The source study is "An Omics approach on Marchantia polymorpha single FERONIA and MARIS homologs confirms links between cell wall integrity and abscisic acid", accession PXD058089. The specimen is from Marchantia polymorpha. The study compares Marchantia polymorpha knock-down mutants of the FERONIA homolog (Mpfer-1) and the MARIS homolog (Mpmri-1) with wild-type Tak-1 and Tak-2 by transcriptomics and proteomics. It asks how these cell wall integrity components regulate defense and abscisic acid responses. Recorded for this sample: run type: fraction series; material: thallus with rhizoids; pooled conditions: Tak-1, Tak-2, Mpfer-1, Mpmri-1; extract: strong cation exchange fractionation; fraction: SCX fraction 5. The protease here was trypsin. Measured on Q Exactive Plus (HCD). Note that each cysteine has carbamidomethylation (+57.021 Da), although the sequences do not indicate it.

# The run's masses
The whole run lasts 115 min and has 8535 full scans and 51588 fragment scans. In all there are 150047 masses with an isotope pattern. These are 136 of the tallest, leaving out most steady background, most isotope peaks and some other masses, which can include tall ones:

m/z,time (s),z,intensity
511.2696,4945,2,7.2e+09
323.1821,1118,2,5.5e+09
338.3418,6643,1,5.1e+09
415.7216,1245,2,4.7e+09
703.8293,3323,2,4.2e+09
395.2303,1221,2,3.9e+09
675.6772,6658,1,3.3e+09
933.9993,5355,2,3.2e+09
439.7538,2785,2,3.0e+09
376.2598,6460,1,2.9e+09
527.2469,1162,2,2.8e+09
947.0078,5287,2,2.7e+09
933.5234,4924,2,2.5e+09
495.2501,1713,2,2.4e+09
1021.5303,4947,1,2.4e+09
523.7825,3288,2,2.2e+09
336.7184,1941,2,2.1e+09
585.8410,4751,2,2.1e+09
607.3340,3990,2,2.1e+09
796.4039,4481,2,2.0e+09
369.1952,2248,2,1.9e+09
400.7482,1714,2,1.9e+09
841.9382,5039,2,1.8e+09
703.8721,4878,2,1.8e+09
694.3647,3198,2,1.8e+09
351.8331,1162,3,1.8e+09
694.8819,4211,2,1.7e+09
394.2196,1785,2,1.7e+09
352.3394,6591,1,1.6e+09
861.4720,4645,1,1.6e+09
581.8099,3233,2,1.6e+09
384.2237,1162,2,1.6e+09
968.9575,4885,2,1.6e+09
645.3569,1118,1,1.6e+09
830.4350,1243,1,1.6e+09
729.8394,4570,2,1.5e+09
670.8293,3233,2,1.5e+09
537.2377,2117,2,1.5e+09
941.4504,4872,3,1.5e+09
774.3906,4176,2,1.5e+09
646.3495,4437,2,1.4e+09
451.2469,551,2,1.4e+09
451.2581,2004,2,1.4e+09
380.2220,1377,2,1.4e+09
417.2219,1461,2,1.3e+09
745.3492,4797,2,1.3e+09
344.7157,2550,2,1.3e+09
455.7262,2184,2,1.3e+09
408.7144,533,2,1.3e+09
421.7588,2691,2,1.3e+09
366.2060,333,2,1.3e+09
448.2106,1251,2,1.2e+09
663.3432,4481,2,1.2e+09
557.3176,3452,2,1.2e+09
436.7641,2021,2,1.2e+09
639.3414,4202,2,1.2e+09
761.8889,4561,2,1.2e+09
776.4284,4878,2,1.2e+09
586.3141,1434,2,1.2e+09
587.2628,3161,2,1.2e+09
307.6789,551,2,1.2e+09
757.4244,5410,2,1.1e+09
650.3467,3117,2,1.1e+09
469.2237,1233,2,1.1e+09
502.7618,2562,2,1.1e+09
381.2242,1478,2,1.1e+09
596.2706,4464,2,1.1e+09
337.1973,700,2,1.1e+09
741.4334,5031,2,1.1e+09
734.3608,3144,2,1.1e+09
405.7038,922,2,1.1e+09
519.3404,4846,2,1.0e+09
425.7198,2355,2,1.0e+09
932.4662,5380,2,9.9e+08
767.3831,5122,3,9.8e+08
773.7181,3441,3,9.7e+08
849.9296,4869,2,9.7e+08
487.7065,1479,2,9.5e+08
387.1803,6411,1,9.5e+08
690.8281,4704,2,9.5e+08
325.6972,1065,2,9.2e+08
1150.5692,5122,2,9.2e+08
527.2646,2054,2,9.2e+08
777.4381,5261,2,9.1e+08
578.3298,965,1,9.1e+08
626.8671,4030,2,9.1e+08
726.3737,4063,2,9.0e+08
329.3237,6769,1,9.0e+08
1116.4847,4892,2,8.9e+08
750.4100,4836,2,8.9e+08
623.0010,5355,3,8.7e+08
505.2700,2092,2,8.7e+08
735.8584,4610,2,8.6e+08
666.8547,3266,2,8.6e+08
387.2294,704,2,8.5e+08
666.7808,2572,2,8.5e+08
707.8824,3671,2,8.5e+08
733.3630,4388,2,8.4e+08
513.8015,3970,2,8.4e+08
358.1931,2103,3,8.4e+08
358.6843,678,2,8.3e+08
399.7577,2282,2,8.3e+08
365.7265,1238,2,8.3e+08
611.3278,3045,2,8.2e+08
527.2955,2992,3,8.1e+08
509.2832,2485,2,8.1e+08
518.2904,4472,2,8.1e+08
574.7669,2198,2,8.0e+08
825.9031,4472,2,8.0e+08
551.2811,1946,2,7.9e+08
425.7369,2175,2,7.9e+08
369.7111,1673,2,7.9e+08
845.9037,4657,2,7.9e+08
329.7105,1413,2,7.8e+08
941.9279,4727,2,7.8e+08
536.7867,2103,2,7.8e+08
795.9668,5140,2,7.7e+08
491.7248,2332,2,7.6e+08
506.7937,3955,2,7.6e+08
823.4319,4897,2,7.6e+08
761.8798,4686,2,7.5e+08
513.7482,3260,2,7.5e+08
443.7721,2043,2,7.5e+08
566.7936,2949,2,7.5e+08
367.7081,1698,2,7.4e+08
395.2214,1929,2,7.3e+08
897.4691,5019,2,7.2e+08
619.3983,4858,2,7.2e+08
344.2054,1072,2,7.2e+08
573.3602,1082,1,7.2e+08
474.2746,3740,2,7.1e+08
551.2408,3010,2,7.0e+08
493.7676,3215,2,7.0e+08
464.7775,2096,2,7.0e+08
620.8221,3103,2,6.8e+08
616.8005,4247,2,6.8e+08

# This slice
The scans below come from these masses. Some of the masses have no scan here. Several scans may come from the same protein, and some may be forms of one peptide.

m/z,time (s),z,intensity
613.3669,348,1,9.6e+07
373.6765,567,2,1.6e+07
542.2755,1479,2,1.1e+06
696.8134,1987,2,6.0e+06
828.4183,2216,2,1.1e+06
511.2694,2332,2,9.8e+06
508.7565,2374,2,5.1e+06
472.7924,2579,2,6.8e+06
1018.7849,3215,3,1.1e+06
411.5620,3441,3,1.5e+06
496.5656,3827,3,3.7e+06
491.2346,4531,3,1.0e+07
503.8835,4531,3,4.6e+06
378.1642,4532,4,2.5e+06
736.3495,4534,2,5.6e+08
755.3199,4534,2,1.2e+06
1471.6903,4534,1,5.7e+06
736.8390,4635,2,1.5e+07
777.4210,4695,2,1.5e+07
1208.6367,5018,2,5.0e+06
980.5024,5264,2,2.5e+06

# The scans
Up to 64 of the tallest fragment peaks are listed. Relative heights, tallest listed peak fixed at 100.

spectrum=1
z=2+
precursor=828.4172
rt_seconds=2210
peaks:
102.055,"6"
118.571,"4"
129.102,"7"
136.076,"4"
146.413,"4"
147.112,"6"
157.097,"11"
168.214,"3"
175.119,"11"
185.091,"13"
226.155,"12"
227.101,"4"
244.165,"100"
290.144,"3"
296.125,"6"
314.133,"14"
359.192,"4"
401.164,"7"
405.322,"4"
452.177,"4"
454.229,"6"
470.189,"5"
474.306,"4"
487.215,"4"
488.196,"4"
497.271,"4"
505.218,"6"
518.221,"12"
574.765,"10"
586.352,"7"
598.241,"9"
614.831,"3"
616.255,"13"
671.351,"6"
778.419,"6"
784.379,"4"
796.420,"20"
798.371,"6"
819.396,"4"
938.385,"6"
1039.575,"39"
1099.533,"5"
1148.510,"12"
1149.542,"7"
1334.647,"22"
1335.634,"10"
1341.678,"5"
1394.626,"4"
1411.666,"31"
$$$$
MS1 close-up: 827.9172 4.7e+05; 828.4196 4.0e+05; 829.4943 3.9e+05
Sequence: SPESSQPQLDVKDPK picked at isotope +1 (prob. 99%)
Source protein: LysM domain-containing protein (AXG93_4139s1040, A0A176VRA9)
Assigned peaks:
| m/z | ion |
|---|---|
| 147.112 | y1 +K |
| 244.165 | y2 +P |
| 359.192 | y3 +D |
| 586.352 | y5 +VK |
| 1039.575 | y9 |
| 671.351 | y12^2 +SSQ |
| 185.091 | b2 +SP |
| 314.133 | b3 +E |
| 401.164 | b4 +S |
| 488.196 | b5 +S |
| 616.255 | b6 +Q |
| 1411.666 | b13 |
| 129.102 | y1-18 |
| 226.155 | y2-18 |
| 296.125 | b3-18 |
| 470.189 | b5-18 |
| 598.241 | b6-18 |
| 1394.626 | b13-17 |
| 157.097 | a2 |
| 819.396 | precursor-17^2 |
| 227.101 | int PE |
| 454.229 | int PQLD |
| 102.055 | imm. E |

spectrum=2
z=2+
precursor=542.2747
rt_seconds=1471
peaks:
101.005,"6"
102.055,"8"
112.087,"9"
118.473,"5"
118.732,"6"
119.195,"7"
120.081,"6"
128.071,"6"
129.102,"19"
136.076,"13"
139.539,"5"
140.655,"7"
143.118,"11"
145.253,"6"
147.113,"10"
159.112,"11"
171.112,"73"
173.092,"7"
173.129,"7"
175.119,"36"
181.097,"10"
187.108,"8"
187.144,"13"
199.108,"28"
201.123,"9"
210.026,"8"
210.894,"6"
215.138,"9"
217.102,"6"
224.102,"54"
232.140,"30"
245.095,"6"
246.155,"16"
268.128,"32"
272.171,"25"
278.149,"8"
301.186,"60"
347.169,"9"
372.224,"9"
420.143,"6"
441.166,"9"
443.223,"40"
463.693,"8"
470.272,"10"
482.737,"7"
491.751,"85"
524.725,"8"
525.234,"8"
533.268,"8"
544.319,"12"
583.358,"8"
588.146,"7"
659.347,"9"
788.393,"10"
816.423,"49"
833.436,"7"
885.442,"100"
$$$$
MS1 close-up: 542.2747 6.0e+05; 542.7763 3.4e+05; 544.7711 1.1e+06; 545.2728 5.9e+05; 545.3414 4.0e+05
Sequence: TPPEDQQLR (prob. 98%)
Source protein: LysM domain-containing protein (AXG93_4139s1040, A0A176VRA9)
Assigned peaks:
| m/z | ion |
|---|---|
| 175.119 | y1 +R |
| 544.319 | y4 +QQL |
| 659.347 | y5 +D |
| 788.393 | y6 +E |
| 885.442 | y7 +P |
| 443.223 | y7^2 |
| 491.751 | y8^2 +P |
| 199.108 | b2 +TP |
| 181.097 | b2-18 |
| 278.149 | b3-18 |
| 171.112 | a2 |
| 533.268 | precursor-18^2 |
| 102.055 | imm. E |
| 112.087 | imm. R-17 |

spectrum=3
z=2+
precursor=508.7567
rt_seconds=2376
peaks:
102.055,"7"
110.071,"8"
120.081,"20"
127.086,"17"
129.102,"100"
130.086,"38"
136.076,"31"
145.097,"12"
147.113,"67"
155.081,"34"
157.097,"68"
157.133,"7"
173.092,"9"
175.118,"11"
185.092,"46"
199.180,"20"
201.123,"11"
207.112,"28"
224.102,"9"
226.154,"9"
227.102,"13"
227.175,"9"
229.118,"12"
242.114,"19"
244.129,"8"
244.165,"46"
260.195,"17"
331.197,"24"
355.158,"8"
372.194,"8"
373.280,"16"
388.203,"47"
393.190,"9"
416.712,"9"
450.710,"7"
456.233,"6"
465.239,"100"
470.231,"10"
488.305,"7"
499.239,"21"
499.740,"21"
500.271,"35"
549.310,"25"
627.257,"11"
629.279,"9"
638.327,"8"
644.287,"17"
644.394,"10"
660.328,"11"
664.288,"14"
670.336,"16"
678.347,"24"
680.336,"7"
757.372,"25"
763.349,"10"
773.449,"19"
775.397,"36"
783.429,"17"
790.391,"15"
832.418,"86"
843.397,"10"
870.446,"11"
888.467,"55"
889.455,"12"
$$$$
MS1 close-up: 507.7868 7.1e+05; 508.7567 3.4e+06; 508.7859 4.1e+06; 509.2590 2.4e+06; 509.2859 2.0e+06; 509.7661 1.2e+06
Sequence: SPGPEAFSPK (prob. 99%)
Source protein: LysM domain-containing protein (AXG93_4139s1040, A0A176VRA9)
Assigned peaks:
| m/z | ion |
|---|---|
| 147.113 | y1 +K |
| 244.165 | y2 +P |
| 331.197 | y3 +S |
| 678.347 | y6 +EAF |
| 775.397 | y7 +P |
| 388.203 | y7^2 |
| 832.418 | y8 +G |
| 416.712 | y8^2 |
| 465.239 | y9^2 +P |
| 185.092 | b2 +SP |
| 242.114 | b3 +G |
| 129.102 | y1-18 |
| 130.086 | y1-17 |
| 226.154 | y2-18 |
| 660.328 | y6-18 |
| 456.233 | y9-18^2 |
| 224.102 | b3-18 |
| 157.097 | a2 |
| 127.086 | int PG-28 |
| 155.081 | int PG |
| 227.102 | int PE |
| 355.158 | int GPEA |
| 102.055 | imm. E |
| 120.081 | imm. F |
Likely interfering peptide: KDEGVDLLK, charge 2, m/z 508.79; its peaks: b2 244.129, y2 260.195, y3 373.280, y4 488.305, b6 644.287, y6 644.394, b7 757.372, y8 888.467

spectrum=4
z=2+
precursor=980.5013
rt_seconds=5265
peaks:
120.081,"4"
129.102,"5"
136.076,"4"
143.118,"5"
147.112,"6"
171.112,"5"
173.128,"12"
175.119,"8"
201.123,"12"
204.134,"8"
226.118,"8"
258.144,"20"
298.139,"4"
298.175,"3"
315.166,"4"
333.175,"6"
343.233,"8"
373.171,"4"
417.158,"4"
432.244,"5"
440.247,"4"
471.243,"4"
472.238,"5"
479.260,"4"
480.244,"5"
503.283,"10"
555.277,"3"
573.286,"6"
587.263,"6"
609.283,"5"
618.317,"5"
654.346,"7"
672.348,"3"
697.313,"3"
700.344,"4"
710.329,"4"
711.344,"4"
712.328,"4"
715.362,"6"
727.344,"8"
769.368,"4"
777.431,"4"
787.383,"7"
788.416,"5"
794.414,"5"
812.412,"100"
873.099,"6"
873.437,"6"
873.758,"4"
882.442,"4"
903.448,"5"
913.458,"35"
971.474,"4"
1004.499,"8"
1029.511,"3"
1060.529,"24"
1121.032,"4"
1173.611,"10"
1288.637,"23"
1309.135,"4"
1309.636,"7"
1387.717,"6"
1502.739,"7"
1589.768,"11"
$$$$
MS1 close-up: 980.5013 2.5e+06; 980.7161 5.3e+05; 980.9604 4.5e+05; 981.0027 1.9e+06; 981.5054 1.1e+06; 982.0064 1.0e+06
Sequence: TVGLSDVDLFTPPDAVEGK (prob. 99%)
Source protein: LysM domain-containing protein (AXG93_4139s1040, A0A176VRA9)
Assigned peaks:
| m/z | ion |
|---|---|
| 147.112 | y1 +K |
| 204.134 | y2 +G |
| 333.175 | y3 +E |
| 432.244 | y4 +V |
| 503.283 | y5 +A |
| 715.362 | y7 +PD |
| 812.412 | y8 +P |
| 913.458 | y9 +T |
| 1060.529 | y10 +F |
| 1173.611 | y11 +L |
| 1288.637 | y12 +D |
| 1387.717 | y13 +V |
| 1502.739 | y14 +D |
| 1589.768 | y15 +S |
| 201.123 | b2 +TV |
| 258.144 | b3 +G |
| 573.286 | b6 +LSD |
| 672.348 | b7 +V |
| 787.383 | b8 +D |
| 129.102 | y1-18 |
| 315.166 | y3-18 |
| 440.247 | b5-18 |
| 555.277 | b6-18 |
| 654.346 | b7-18 |
| 769.368 | b8-18 |
| 173.128 | a2 |
| 143.118 | int GL-28 |
| 171.112 | int GL |
| 373.171 | int GLSD |
| 417.158 | int SDVD |
| 480.244 | int PPDAV |
| 609.283 | int PPDAVE |
| 120.081 | imm. F |

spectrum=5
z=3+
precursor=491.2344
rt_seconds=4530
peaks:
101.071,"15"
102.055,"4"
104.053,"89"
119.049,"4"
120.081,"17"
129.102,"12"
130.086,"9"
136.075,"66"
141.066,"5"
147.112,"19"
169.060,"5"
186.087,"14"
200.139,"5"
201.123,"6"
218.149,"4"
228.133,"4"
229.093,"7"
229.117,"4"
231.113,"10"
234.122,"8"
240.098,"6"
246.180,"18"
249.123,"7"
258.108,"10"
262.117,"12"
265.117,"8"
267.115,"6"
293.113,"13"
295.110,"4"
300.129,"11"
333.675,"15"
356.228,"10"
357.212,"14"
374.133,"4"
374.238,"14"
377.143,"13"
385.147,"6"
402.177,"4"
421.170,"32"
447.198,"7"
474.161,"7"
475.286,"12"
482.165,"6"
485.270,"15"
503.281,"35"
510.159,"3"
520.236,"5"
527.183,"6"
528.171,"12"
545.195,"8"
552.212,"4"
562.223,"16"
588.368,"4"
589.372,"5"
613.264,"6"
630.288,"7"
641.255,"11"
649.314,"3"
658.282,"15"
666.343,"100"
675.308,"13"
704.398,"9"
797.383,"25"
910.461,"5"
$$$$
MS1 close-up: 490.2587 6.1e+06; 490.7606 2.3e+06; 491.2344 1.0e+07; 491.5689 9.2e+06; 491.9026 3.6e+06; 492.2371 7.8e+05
Sequence: ANNFDLMYEQVK (prob. 99%)
Source protein: Phosphoribulokinase (AXG93_4225s1160, A0A176WTE0)
Assigned peaks:
| m/z | ion |
|---|---|
| 147.112 | y1 +K |
| 246.180 | y2 +V |
| 374.238 | y3 +Q |
| 503.281 | y4 +E |
| 666.343 | y5 +Y |
| 333.675 | y5^2 |
| 797.383 | y6 +M |
| 910.461 | y7 +L |
| 186.087 | b2 +AN |
| 300.129 | b3 +N |
| 447.198 | b4 +F |
| 562.223 | b5 +D |
| 675.308 | b6 +L |
| 129.102 | y1-18 |
| 130.086 | y1-17 |
| 356.228 | y3-18 |
| 357.212 | y3-17 |
| 485.270 | y4-18 |
| 649.314 | y5-17 |
| 169.060 | b2-17 |
| 545.195 | b5-17 |
| 658.282 | b6-17 |
| 200.139 | int QV-28 |
| 201.123 | int DL-28 |
| 228.133 | int QV |
| 229.093 | int NN |
| 229.117 | int DL |
| 234.122 | int NF-28 |
| 240.098 | int EQ-18 |
| 258.108 | int EQ |
| 262.117 | int NF |
| 265.117 | int YE-28 |
| 267.115 | int MY-28 |
| 293.113 | int YE |
| 295.110 | int MY |
| 377.143 | int NFD |
| 421.170 | int YEQ |
| 520.236 | int YEQV |
| 552.212 | int MYEQ |
| 101.071 | imm. Q |
| 102.055 | imm. E |
| 104.053 | imm. M |
| 120.081 | imm. F |
| 136.075 | imm. Y |

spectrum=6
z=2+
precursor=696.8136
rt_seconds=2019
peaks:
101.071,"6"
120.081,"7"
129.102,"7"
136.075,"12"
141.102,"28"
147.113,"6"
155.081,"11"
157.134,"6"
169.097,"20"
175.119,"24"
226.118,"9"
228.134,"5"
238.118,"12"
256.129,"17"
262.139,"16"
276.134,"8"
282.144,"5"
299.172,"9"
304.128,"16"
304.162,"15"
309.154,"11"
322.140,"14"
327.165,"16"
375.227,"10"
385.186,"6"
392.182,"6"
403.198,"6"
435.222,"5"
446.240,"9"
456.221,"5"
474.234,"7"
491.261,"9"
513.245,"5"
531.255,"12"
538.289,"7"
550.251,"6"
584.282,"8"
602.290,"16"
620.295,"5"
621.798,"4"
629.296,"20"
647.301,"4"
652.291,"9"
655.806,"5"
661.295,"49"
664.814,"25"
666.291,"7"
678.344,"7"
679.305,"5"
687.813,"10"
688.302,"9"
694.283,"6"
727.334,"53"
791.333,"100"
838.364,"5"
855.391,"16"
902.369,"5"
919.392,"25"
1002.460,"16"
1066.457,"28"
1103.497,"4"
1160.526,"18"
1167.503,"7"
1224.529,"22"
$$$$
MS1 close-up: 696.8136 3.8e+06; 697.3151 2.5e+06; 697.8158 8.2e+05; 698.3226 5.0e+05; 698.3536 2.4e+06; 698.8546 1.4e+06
Sequence: APGTFQPNM(+15.99)EER (prob. 99%)
Source protein: Dirigent protein (AXG93_406s1110, A0A176VBD4)
Assigned peaks:
| m/z | ion |
|---|---|
| 175.119 | y1 +R |
| 304.162 | y2 +E |
| 694.283 | y5 +NM(+15.99)E |
| 791.333 | y6 +P |
| 919.392 | y7 +Q |
| 1066.457 | y8 +F |
| 1167.503 | y9 +T |
| 1224.529 | y10 +G |
| 661.295 | y11^2 +P |
| 169.097 | b2 +AP |
| 226.118 | b3 +G |
| 327.165 | b4 +T |
| 474.234 | b5 +F |
| 602.290 | b6 +Q |
| 727.334 | y6-64 |
| 855.391 | y7-64 |
| 902.369 | y7-17 |
| 1002.460 | y8-64 |
| 1160.526 | y10-64 |
| 629.296 | y11-64^2 |
| 652.291 | y11-18^2 |
| 309.154 | b4-18 |
| 456.221 | b5-18 |
| 584.282 | b6-18 |
| 141.102 | a2 |
| 299.172 | a4 |
| 446.240 | a5 |
| 664.814 | precursor-64^2 |
| 687.813 | precursor-18^2 |
| 688.302 | precursor-17^2 |
| 155.081 | int PG |
| 238.118 | int PGT-18 |
| 256.129 | int PGT |
| 276.134 | int FQ |
| 403.198 | int PGTF |
| 531.255 | int PGTFQ |
| 101.071 | imm. Q |
| 120.081 | imm. F |

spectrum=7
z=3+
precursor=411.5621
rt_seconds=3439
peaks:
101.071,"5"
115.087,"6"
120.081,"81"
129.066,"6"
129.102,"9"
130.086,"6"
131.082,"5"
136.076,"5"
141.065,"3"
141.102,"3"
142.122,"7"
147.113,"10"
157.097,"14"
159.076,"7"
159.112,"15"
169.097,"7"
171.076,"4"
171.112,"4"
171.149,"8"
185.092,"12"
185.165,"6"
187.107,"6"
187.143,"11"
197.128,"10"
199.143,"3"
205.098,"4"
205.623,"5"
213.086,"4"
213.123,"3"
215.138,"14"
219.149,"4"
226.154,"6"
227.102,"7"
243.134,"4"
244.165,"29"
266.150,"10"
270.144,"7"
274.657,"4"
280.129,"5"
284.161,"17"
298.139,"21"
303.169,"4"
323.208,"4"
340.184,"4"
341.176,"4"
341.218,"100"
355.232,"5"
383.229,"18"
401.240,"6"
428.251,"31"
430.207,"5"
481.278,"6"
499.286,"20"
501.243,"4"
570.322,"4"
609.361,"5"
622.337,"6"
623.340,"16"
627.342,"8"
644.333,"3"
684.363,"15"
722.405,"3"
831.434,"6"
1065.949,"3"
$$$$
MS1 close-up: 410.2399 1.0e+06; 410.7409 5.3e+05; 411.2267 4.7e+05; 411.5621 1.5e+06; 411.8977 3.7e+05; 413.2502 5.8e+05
Sequence: LTSVFGGAASPPK picked at isotope +1 (prob. 99%)
Source protein: Phosphoribulokinase (AXG93_4225s1160, A0A176WTE0)
Assigned peaks:
| m/z | ion |
|---|---|
| 147.113 | y1 +K |
| 244.165 | y2 +P |
| 341.218 | y3 +P |
| 171.112 | y3^2 |
| 428.251 | y4 +S |
| 499.286 | y5 +A |
| 570.322 | y6 +A |
| 627.342 | y7 +G |
| 684.363 | y8 +G |
| 831.434 | y9 +F |
| 215.138 | b2 +LT |
| 401.240 | b4 +SV |
| 129.102 | y1-18 |
| 130.086 | y1-17 |
| 226.154 | y2-18 |
| 323.208 | y3-18 |
| 205.623 | y4-18^2 |
| 481.278 | y5-18 |
| 197.128 | b2-18 |
| 284.161 | b3-18 |
| 383.229 | b4-18 |
| 644.333 | b7-18 |
| 187.143 | a2 |
| 101.071 | int GA-28 |
| 129.066 | int GA |
| 131.082 | int AS-28 |
| 141.065 | int AS-18 |
| 157.097 | int SP-28 |
| 159.076 | int AS |
| 159.112 | int SV-28 |
| 169.097 | int SV-18 |
| 185.092 | int SP |
| 187.107 | int SV |
| 205.098 | int FG |
| 120.081 | imm. F |

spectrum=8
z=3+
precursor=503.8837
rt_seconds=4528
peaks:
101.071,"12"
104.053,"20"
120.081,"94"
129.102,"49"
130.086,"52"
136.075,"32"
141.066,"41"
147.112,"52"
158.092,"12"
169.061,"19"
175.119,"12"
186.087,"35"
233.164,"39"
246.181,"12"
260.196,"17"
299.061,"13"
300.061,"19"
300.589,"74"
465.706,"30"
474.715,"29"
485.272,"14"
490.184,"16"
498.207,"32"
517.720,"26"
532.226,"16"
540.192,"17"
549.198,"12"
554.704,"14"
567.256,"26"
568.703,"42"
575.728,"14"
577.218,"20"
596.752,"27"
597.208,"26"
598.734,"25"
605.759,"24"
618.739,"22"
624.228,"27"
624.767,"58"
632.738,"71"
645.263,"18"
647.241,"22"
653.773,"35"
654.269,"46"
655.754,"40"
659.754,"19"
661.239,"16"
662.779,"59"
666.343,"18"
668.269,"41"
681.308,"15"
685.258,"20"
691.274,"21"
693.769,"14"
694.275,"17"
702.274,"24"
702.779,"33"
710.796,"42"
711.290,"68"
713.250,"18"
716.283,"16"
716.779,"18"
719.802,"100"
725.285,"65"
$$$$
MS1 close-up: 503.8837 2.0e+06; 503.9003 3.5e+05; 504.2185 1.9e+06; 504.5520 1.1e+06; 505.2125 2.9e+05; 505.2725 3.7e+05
Relative to scan 5, this peptide measures about 37.95 Da heavier. The peaks in common include that scan's b2, y1, y2 and y5. Shifted by that mass: that scan's b6 to 713.250.
Sequence: ANNFDLMYEQVK with a calcium ion in place of two protons (+37.947 Da) (unlocalised) (prob. 90%)
Source protein: Phosphoribulokinase (AXG93_4225s1160, A0A176WTE0)
Assigned peaks:
| m/z | ion |
|---|---|
| 147.112 | y1 +K |
| 246.181 | y2 +V |
| 666.343 | y5 +YEQ |
| 532.226 | y8^2 +D(+37.95)LM |
| 605.759 | y9^2 +F |
| 662.779 | y10^2 +N |
| 719.802 | y11^2 +N |
| 186.087 | b2 +AN |
| 713.250 | b6 |
| 129.102 | y1-18 |
| 130.086 | y1-17 |
| 485.272 | y4-18 |
| 596.752 | y9-18^2 |
| 653.773 | y10-18^2 |
| 654.269 | y10-17^2 |
| 710.796 | y11-18^2 |
| 711.290 | y11-17^2 |
| 169.061 | b2-17 |
| 158.092 | a2 |
| 685.258 | a6 |
| 498.207 | precursor-17^3 |
| 101.071 | imm. Q |
| 104.053 | imm. M |
| 120.081 | imm. F |
| 136.075 | imm. Y |

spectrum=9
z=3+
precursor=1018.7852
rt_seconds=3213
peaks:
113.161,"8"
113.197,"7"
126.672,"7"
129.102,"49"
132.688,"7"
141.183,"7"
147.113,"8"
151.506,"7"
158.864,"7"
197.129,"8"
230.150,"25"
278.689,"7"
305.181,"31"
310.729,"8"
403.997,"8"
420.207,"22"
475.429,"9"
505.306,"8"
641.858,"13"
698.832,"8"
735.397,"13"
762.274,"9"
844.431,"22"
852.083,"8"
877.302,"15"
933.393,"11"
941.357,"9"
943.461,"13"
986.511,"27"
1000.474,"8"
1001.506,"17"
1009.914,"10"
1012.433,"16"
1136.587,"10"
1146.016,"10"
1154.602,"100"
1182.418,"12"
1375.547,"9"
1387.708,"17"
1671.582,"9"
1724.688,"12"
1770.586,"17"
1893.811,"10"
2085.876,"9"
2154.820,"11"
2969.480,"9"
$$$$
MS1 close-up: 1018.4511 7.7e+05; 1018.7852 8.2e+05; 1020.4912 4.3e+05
Sequence: unidentified

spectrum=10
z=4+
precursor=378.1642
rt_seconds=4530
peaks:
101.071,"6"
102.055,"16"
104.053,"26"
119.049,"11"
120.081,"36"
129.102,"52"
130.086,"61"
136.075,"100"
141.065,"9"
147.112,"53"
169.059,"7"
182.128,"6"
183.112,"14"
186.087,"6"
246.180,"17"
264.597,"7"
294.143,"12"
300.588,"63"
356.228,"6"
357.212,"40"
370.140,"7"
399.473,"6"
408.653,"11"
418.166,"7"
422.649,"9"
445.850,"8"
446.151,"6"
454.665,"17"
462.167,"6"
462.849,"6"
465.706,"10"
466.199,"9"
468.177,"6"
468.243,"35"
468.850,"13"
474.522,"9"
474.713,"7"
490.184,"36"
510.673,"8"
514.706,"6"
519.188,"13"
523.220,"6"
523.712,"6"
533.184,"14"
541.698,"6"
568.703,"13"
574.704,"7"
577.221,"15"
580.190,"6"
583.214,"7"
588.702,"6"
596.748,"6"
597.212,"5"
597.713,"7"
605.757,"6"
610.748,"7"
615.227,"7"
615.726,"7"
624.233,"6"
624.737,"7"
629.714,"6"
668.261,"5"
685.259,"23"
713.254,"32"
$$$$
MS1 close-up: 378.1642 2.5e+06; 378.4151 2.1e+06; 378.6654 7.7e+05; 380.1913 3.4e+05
Sequence: ANNFDLMYEQVK, carrying a calcium ion in place of two protons (+37.947 Da) at an undetermined site (prob. 40%); another sequence or form (prob. 60%)
Source protein: Phosphoribulokinase (AXG93_4225s1160, A0A176WTE0), if the peptide is right
Assigned peaks:
| m/z | ion |
|---|---|
| 147.112 | y1 +K |
| 246.180 | y2 +V |
| 605.757 | y9^2 |
| 186.087 | b2 +AN |
| 713.254 | b6 |
| 129.102 | y1-18 |
| 130.086 | y1-17 |
| 356.228 | y3-18 |
| 357.212 | y3-17 |
| 523.220 | y8-18^2 |
| 523.712 | y8-17^2 |
| 596.748 | y9-18^2 |
| 169.059 | b2-17 |
| 685.259 | a6 |
| 101.071 | imm. Q |
| 102.055 | imm. E |
| 104.053 | imm. M |
| 120.081 | imm. F |
| 136.075 | imm. Y |

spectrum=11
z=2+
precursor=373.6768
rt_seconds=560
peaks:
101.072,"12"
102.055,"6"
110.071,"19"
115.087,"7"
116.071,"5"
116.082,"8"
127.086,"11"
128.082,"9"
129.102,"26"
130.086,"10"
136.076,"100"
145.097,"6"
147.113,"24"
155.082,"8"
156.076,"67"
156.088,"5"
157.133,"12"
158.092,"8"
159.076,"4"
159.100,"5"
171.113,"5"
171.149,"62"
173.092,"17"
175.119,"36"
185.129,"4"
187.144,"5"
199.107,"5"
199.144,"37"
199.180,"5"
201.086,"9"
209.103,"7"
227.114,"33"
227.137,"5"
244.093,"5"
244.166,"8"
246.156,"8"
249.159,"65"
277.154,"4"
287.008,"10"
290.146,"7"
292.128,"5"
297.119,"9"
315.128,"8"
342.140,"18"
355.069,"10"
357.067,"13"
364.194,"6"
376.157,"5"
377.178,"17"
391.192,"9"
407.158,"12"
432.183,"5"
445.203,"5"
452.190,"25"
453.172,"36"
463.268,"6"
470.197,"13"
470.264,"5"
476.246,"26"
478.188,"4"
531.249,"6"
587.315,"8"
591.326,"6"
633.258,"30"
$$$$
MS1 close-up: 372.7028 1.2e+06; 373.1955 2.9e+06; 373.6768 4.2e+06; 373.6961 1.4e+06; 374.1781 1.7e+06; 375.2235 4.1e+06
Sequence: not identified

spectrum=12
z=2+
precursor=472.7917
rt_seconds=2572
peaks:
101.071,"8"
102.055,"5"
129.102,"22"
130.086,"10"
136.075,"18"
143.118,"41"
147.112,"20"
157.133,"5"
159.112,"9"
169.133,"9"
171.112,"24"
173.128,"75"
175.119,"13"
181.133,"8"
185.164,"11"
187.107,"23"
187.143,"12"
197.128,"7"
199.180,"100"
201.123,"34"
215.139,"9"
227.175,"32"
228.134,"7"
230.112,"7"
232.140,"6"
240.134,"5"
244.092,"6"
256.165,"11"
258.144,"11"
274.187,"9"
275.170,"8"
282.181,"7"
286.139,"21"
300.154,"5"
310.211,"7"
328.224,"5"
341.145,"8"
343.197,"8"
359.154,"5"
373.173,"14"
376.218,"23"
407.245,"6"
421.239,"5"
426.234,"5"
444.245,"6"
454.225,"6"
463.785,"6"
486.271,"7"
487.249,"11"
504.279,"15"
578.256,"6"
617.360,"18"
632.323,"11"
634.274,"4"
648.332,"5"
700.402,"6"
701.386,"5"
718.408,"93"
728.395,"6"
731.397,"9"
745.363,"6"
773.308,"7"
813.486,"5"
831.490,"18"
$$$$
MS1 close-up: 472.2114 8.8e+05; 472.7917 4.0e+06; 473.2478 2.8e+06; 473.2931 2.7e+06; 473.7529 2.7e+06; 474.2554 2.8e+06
Sequence: LLTLQTQK (prob. 99%)
Source protein: Dirigent protein (AXG93_406s1110, A0A176VBD4)
Assigned peaks:
| m/z | ion |
|---|---|
| 147.112 | y1 +K |
| 275.170 | y2 +Q |
| 376.218 | y3 +T |
| 504.279 | y4 +Q |
| 617.360 | y5 +L |
| 718.408 | y6 +T |
| 831.490 | y7 +L |
| 227.175 | b2 +LL |
| 328.224 | b3 +T |
| 129.102 | y1-18 |
| 130.086 | y1-17 |
| 258.144 | y2-17 |
| 486.271 | y4-18 |
| 487.249 | y4-17 |
| 700.402 | y6-18 |
| 701.386 | y6-17 |
| 813.486 | y7-18 |
| 407.245 | y7-18^2 |
| 310.211 | b3-18 |
| 199.180 | a2 |
| 463.785 | precursor-18^2 |
| 187.143 | int LT-28 |
| 197.128 | int LT-18 |
| 215.139 | int LT |
| 230.112 | int QT |
| 343.197 | int TLQ |
| 444.245 | int TLQT |
| 101.071 | imm. Q |

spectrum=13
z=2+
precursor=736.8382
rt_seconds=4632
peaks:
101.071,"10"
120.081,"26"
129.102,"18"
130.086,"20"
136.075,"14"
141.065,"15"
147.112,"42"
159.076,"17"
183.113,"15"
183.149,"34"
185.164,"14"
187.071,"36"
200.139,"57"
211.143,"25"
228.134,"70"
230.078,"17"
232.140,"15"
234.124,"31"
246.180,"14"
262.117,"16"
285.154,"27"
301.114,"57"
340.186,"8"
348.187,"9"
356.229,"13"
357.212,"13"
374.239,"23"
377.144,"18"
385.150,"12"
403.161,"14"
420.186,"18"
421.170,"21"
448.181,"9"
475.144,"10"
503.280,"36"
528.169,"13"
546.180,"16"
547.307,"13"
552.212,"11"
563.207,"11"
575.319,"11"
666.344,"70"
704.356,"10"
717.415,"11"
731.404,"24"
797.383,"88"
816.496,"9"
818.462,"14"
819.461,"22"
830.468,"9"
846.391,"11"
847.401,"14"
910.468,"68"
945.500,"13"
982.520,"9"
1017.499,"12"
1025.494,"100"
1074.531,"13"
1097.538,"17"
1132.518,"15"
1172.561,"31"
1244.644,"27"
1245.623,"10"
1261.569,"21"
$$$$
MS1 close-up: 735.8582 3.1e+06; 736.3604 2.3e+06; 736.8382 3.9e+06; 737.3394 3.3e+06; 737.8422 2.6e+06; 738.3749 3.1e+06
Compared with scan 5, this peptide measures about 0.98 Da heavier. Recurring here: scan 5's y1, y2, y3, y4, y5, y6 and y7. Shifted by that mass: scan 5's b2 to 187.071, b3 to 301.114, b4 to 448.181, b5 to 563.207.
Sequence: AN(+0.98)NFDLMYEQVK (prob. 98%)
Source protein: Phosphoribulokinase (AXG93_4225s1160, A0A176WTE0)
Assigned peaks:
| m/z | ion |
|---|---|
| 147.112 | y1 +K |
| 246.180 | y2 +V |
| 374.239 | y3 +Q |
| 503.280 | y4 +E |
| 666.344 | y5 +Y |
| 797.383 | y6 +M |
| 910.468 | y7 +L |
| 1025.494 | y8 +D |
| 1172.561 | y9 +F |
| 187.071 | b2 +AN(+0.98) |
| 301.114 | b3 +N |
| 448.181 | b4 +F |
| 563.207 | b5 +D |
| 129.102 | y1-18 |
| 130.086 | y1-17 |
| 356.229 | y3-18 |
| 357.212 | y3-17 |
| 546.180 | b5-17 |
| 159.076 | a2 |
| 420.186 | a4 |
| 200.139 | int QV-28 |
| 228.134 | int QV |
| 230.078 | int N(+0.98)N |
| 234.124 | int NF-28 |
| 262.117 | int NF |
| 377.144 | int N(+0.98)NF |
| 403.161 | int YEQ-18 |
| 421.170 | int YEQ |
| 552.212 | int MYEQ |
| 101.071 | imm. Q |
| 120.081 | imm. F |
| 136.075 | imm. Y |

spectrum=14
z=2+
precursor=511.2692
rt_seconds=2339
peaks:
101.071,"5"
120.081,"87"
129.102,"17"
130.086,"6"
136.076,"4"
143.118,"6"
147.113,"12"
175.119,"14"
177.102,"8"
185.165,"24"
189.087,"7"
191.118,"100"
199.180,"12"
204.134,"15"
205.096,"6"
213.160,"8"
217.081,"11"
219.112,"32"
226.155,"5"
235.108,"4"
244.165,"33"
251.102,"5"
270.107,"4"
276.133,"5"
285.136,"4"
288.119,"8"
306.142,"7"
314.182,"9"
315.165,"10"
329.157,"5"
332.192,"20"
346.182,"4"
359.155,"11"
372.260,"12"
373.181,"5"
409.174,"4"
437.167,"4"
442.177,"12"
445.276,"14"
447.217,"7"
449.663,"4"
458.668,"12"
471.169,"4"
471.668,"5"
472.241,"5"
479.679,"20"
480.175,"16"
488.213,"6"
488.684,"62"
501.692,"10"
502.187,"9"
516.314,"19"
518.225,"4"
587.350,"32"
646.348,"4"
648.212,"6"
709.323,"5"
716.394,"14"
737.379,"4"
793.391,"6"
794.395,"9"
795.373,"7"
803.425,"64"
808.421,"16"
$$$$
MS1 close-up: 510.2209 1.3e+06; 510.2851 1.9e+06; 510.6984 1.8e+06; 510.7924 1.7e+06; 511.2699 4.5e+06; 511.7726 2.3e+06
Sequence: AFSEAAIQGK (prob. 99%)
Source protein: LysM domain-containing protein (AXG93_4139s1040, A0A176VRA9)
Assigned peaks:
| m/z | ion |
|---|---|
| 147.113 | y1 +K |
| 204.134 | y2 +G |
| 332.192 | y3 +Q |
| 445.276 | y4 +I |
| 516.314 | y5 +A |
| 587.350 | y6 +A |
| 716.394 | y7 +E |
| 803.425 | y8 +S |
| 219.112 | b2 +AF |
| 306.142 | b3 +S |
| 129.102 | y1-18 |
| 130.086 | y1-17 |
| 314.182 | y3-18 |
| 315.165 | y3-17 |
| 488.213 | b5-18 |
| 191.118 | a2 |
| 189.087 | int SE-28 |
| 217.081 | int SE |
| 235.108 | int FS |
| 270.107 | int SEA-18 |
| 288.119 | int SEA |
| 359.155 | int SEAA |
| 101.071 | imm. Q |
| 120.081 | imm. F |

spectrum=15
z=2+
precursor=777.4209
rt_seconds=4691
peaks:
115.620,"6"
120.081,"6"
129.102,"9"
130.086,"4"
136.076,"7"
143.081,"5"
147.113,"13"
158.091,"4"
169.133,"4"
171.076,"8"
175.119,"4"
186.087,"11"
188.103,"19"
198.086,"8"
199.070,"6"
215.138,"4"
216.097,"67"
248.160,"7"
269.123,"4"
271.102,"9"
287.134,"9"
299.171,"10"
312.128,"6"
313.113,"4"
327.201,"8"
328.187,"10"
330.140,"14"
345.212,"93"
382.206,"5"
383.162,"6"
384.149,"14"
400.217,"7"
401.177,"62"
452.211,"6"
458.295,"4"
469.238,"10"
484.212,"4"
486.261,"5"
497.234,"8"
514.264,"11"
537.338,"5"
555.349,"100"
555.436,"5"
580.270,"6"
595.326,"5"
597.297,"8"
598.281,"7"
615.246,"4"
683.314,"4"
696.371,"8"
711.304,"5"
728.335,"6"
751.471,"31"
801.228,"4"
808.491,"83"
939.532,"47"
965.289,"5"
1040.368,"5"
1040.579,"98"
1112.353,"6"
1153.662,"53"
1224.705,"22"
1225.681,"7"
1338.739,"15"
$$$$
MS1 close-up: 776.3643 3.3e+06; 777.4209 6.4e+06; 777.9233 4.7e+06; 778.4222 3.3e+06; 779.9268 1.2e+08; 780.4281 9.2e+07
Sequence: NTNALTMGPVPLPTK (prob. 99%)
Source protein: Small ribosomal subunit protein uS10c (AXG93_2550s1090, A0A176VN72)
Assigned peaks:
| m/z | ion |
|---|---|
| 147.113 | y1 +K |
| 248.160 | y2 +T |
| 345.212 | y3 +P |
| 458.295 | y4 +L |
| 555.349 | y5 +P |
| 751.471 | y7 +PV |
| 808.491 | y8 +G |
| 939.532 | y9 +M |
| 1040.579 | y10 +T |
| 1153.662 | y11 +L |
| 1224.705 | y12 +A |
| 1338.739 | y13 +N |
| 216.097 | b2 +NT |
| 330.140 | b3 +N |
| 401.177 | b4 +A |
| 514.264 | b5 +L |
| 129.102 | y1-18 |
| 130.086 | y1-17 |
| 327.201 | y3-18 |
| 328.187 | y3-17 |
| 537.338 | y5-18 |
| 198.086 | b2-18 |
| 199.070 | b2-17 |
| 312.128 | b3-18 |
| 313.113 | b3-17 |
| 384.149 | b4-17 |
| 497.234 | b5-17 |
| 597.297 | b6-18 |
| 598.281 | b6-17 |
| 728.335 | b7-18 |
| 188.103 | a2 |
| 158.091 | int NA-28 |
| 186.087 | int NA |
| 215.138 | int LT |
| 269.123 | int TNA-18 |
| 287.134 | int TNA |
| 299.171 | int NAL |
| 400.217 | int TNAL |

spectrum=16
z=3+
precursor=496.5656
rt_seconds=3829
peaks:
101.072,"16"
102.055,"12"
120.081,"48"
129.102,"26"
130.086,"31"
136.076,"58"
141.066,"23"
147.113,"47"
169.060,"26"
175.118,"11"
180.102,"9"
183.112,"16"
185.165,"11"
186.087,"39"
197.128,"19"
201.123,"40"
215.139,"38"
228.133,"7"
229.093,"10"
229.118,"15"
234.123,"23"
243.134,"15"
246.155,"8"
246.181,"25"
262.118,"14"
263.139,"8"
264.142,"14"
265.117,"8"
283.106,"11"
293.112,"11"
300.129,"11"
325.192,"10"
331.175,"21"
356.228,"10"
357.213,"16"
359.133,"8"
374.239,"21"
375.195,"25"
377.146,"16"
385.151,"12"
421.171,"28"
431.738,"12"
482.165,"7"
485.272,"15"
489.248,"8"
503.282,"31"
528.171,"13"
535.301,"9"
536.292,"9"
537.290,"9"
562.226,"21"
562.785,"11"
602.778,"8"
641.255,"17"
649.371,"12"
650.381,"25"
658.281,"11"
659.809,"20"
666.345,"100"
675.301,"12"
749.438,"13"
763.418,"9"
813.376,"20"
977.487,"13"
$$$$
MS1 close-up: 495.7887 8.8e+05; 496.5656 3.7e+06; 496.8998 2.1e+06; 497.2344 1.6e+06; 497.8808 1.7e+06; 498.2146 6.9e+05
Compared with scan 5, the neutral mass is about 15.99 Da heavier. Recurring here: scan 5's b2, b3, b5, y1, y2, y3, y4 and y5. Shifted by that mass: that scan's y6 to 813.376.
Sequence: ANNFDLM(+15.99)YEQVK (prob. 99%)
Source protein: Phosphoribulokinase (AXG93_4225s1160, A0A176WTE0)
Assigned peaks:
| m/z | ion |
|---|---|
| 147.113 | y1 +K |
| 246.181 | y2 +V |
| 374.239 | y3 +Q |
| 503.282 | y4 +E |
| 666.345 | y5 +Y |
| 813.376 | y6 +M(+15.99) |
| 186.087 | b2 +AN |
| 300.129 | b3 +N |
| 562.226 | b5 +FD |
| 129.102 | y1-18 |
| 130.086 | y1-17 |
| 356.228 | y3-18 |
| 357.213 | y3-17 |
| 485.272 | y4-18 |
| 977.487 | y8-64 |
| 169.060 | b2-17 |
| 283.106 | b3-17 |
| 658.281 | b6-17 |
| 201.123 | int DL-28 |
| 228.133 | int QV |
| 229.093 | int NN |
| 229.118 | int DL |
| 234.123 | int NF-28 |
| 262.118 | int NF |
| 265.117 | int YE-28 |
| 293.112 | int YE |
| 377.146 | int NFD |
| 421.171 | int YEQ |
| 101.072 | imm. Q |
| 102.055 | imm. E |
| 120.081 | imm. F |
| 136.076 | imm. Y |

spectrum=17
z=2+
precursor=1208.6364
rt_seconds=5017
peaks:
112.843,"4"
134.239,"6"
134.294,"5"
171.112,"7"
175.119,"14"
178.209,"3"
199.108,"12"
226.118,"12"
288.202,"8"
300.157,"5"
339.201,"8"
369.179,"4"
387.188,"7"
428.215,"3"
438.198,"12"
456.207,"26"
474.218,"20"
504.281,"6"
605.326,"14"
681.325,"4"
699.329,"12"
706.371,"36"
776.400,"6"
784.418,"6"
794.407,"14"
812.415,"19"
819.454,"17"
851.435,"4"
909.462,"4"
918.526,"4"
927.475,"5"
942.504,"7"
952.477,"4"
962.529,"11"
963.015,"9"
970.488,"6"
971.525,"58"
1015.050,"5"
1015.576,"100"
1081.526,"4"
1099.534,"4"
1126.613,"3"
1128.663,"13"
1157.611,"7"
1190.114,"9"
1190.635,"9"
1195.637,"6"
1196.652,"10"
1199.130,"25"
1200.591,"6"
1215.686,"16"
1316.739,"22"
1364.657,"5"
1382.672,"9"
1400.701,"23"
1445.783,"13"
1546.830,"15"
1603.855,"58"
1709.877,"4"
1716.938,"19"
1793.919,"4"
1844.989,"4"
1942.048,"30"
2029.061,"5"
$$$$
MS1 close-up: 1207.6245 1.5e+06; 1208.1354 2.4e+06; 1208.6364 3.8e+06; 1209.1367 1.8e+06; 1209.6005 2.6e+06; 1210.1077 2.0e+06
Sequence: TPTSSPQLGTETSLPVITTSELR picked at isotope +1 (prob. 99%)
Source protein: LysM domain-containing protein (AXG93_4139s1040, A0A176VRA9)
Assigned peaks:
| m/z | ion |
|---|---|
| 175.119 | y1 +R |
| 288.202 | y2 +L |
| 504.281 | y4 +SE |
| 605.326 | y5 +T |
| 706.371 | y6 +T |
| 819.454 | y7 +I |
| 918.526 | y8 +V |
| 1015.576 | y9 +P |
| 1128.663 | y10 +L |
| 1215.686 | y11 +S |
| 1316.739 | y12 +T |
| 1445.783 | y13 +E |
| 1546.830 | y14 +T |
| 1603.855 | y15 +G |
| 1716.938 | y16 +L |
| 1844.989 | y17 +Q |
| 1942.048 | y18 +P |
| 971.525 | y18^2 |
| 2029.061 | y19 +S |
| 1015.050 | y19^2 |
| 1157.611 | y22^2 +PTS |
| 199.108 | b2 +TP |
| 300.157 | b3 +T |
| 387.188 | b4 +S |
| 474.218 | b5 +S |
| 699.329 | b7 +PQ |
| 812.415 | b8 +L |
| 970.488 | b10 +GT |
| 1099.534 | b11 +E |
| 1400.701 | b14 +TSL |
| 1709.877 | b17 +PVI |
| 962.529 | y18-18^2 |
| 963.015 | y18-17^2 |
| 369.179 | b4-18 |
| 456.207 | b5-18 |
| 681.325 | b7-18 |
| 794.407 | b8-18 |
| 851.435 | b9-18 |
| 952.477 | b10-18 |
| 1081.526 | b11-18 |
| 1382.672 | b14-18 |
| 1793.919 | b18-17 |
| 171.112 | a2 |
| 784.418 | a8 |
| 1199.130 | precursor-18^2 |
| 226.118 | int PQ |
| 339.201 | int PQL |

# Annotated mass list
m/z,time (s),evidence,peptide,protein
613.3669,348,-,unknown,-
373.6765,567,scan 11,unknown,-
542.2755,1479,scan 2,TPPEDQQLR,LysM domain-containing protein (A0A176VRA9)
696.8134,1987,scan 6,APGTFQPNM(+15.99)EER,Dirigent protein (A0A176VBD4)
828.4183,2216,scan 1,SPESSQPQLDVKDPK picked at isotope +1,LysM domain-containing protein (A0A176VRA9)
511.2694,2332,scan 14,AFSEAAIQGK,LysM domain-containing protein (A0A176VRA9)
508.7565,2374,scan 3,SPGPEAFSPK,LysM domain-containing protein (A0A176VRA9)
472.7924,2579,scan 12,LLTLQTQK,Dirigent protein (A0A176VBD4)
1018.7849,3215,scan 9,unknown,-
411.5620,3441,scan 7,LTSVFGGAASPPK picked at isotope +1,Phosphoribulokinase (A0A176WTE0)
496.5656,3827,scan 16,ANNFDLM(+15.99)YEQVK,Phosphoribulokinase (A0A176WTE0)
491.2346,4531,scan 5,ANNFDLMYEQVK,Phosphoribulokinase (A0A176WTE0)
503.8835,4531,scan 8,ANNFDLMYEQVK + a calcium ion in place of two protons (+37.947 Da) (site open),Phosphoribulokinase (A0A176WTE0)
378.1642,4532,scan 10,"ANNFDLMYEQVK plus a calcium ion in place of two protons (+37.947 Da), site not determined (only a guess)","Phosphoribulokinase (A0A176WTE0), if the peptide is right"
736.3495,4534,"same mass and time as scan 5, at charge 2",ANNFDLMYEQVK,Phosphoribulokinase (A0A176WTE0)
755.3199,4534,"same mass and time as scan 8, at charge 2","ANNFDLMYEQVK plus a calcium ion in place of two protons (+37.947 Da), site not determined",Phosphoribulokinase (A0A176WTE0)
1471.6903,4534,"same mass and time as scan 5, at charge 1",ANNFDLMYEQVK,Phosphoribulokinase (A0A176WTE0)
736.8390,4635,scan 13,AN(+0.98)NFDLMYEQVK,Phosphoribulokinase (A0A176WTE0)
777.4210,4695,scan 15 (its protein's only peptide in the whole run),NTNALTMGPVPLPTK,Small ribosomal subunit protein uS10c (A0A176VN72) (rests on one peptide)
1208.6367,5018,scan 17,TPTSSPQLGTETSLPVITTSELR picked at isotope +1,LysM domain-containing protein (A0A176VRA9)
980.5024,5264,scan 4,TVGLSDVDLFTPPDAVEGK,LysM domain-containing protein (A0A176VRA9)

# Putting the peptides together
- Scans 1, 2, 3, 4, 14 and 17: 6 peptides of LysM domain-containing protein (AXG93_4139s1040, A0A176VRA9). These scans cover residues 65-84, 104-122, 207-229, 334-348 and 365-373 of its 541 residues.
- Scans 5, 7, 8, 13 and 16: 2 peptides of Phosphoribulokinase (AXG93_4225s1160, A0A176WTE0). These scans cover residues 112-124 and 166-177 of its 437 residues. Scan 10 may belong here too.
- Scans 6 and 12: 2 peptides of Dirigent protein (AXG93_406s1110, A0A176VBD4). These scans cover residues 185-196 and 203-210 of its 269 residues.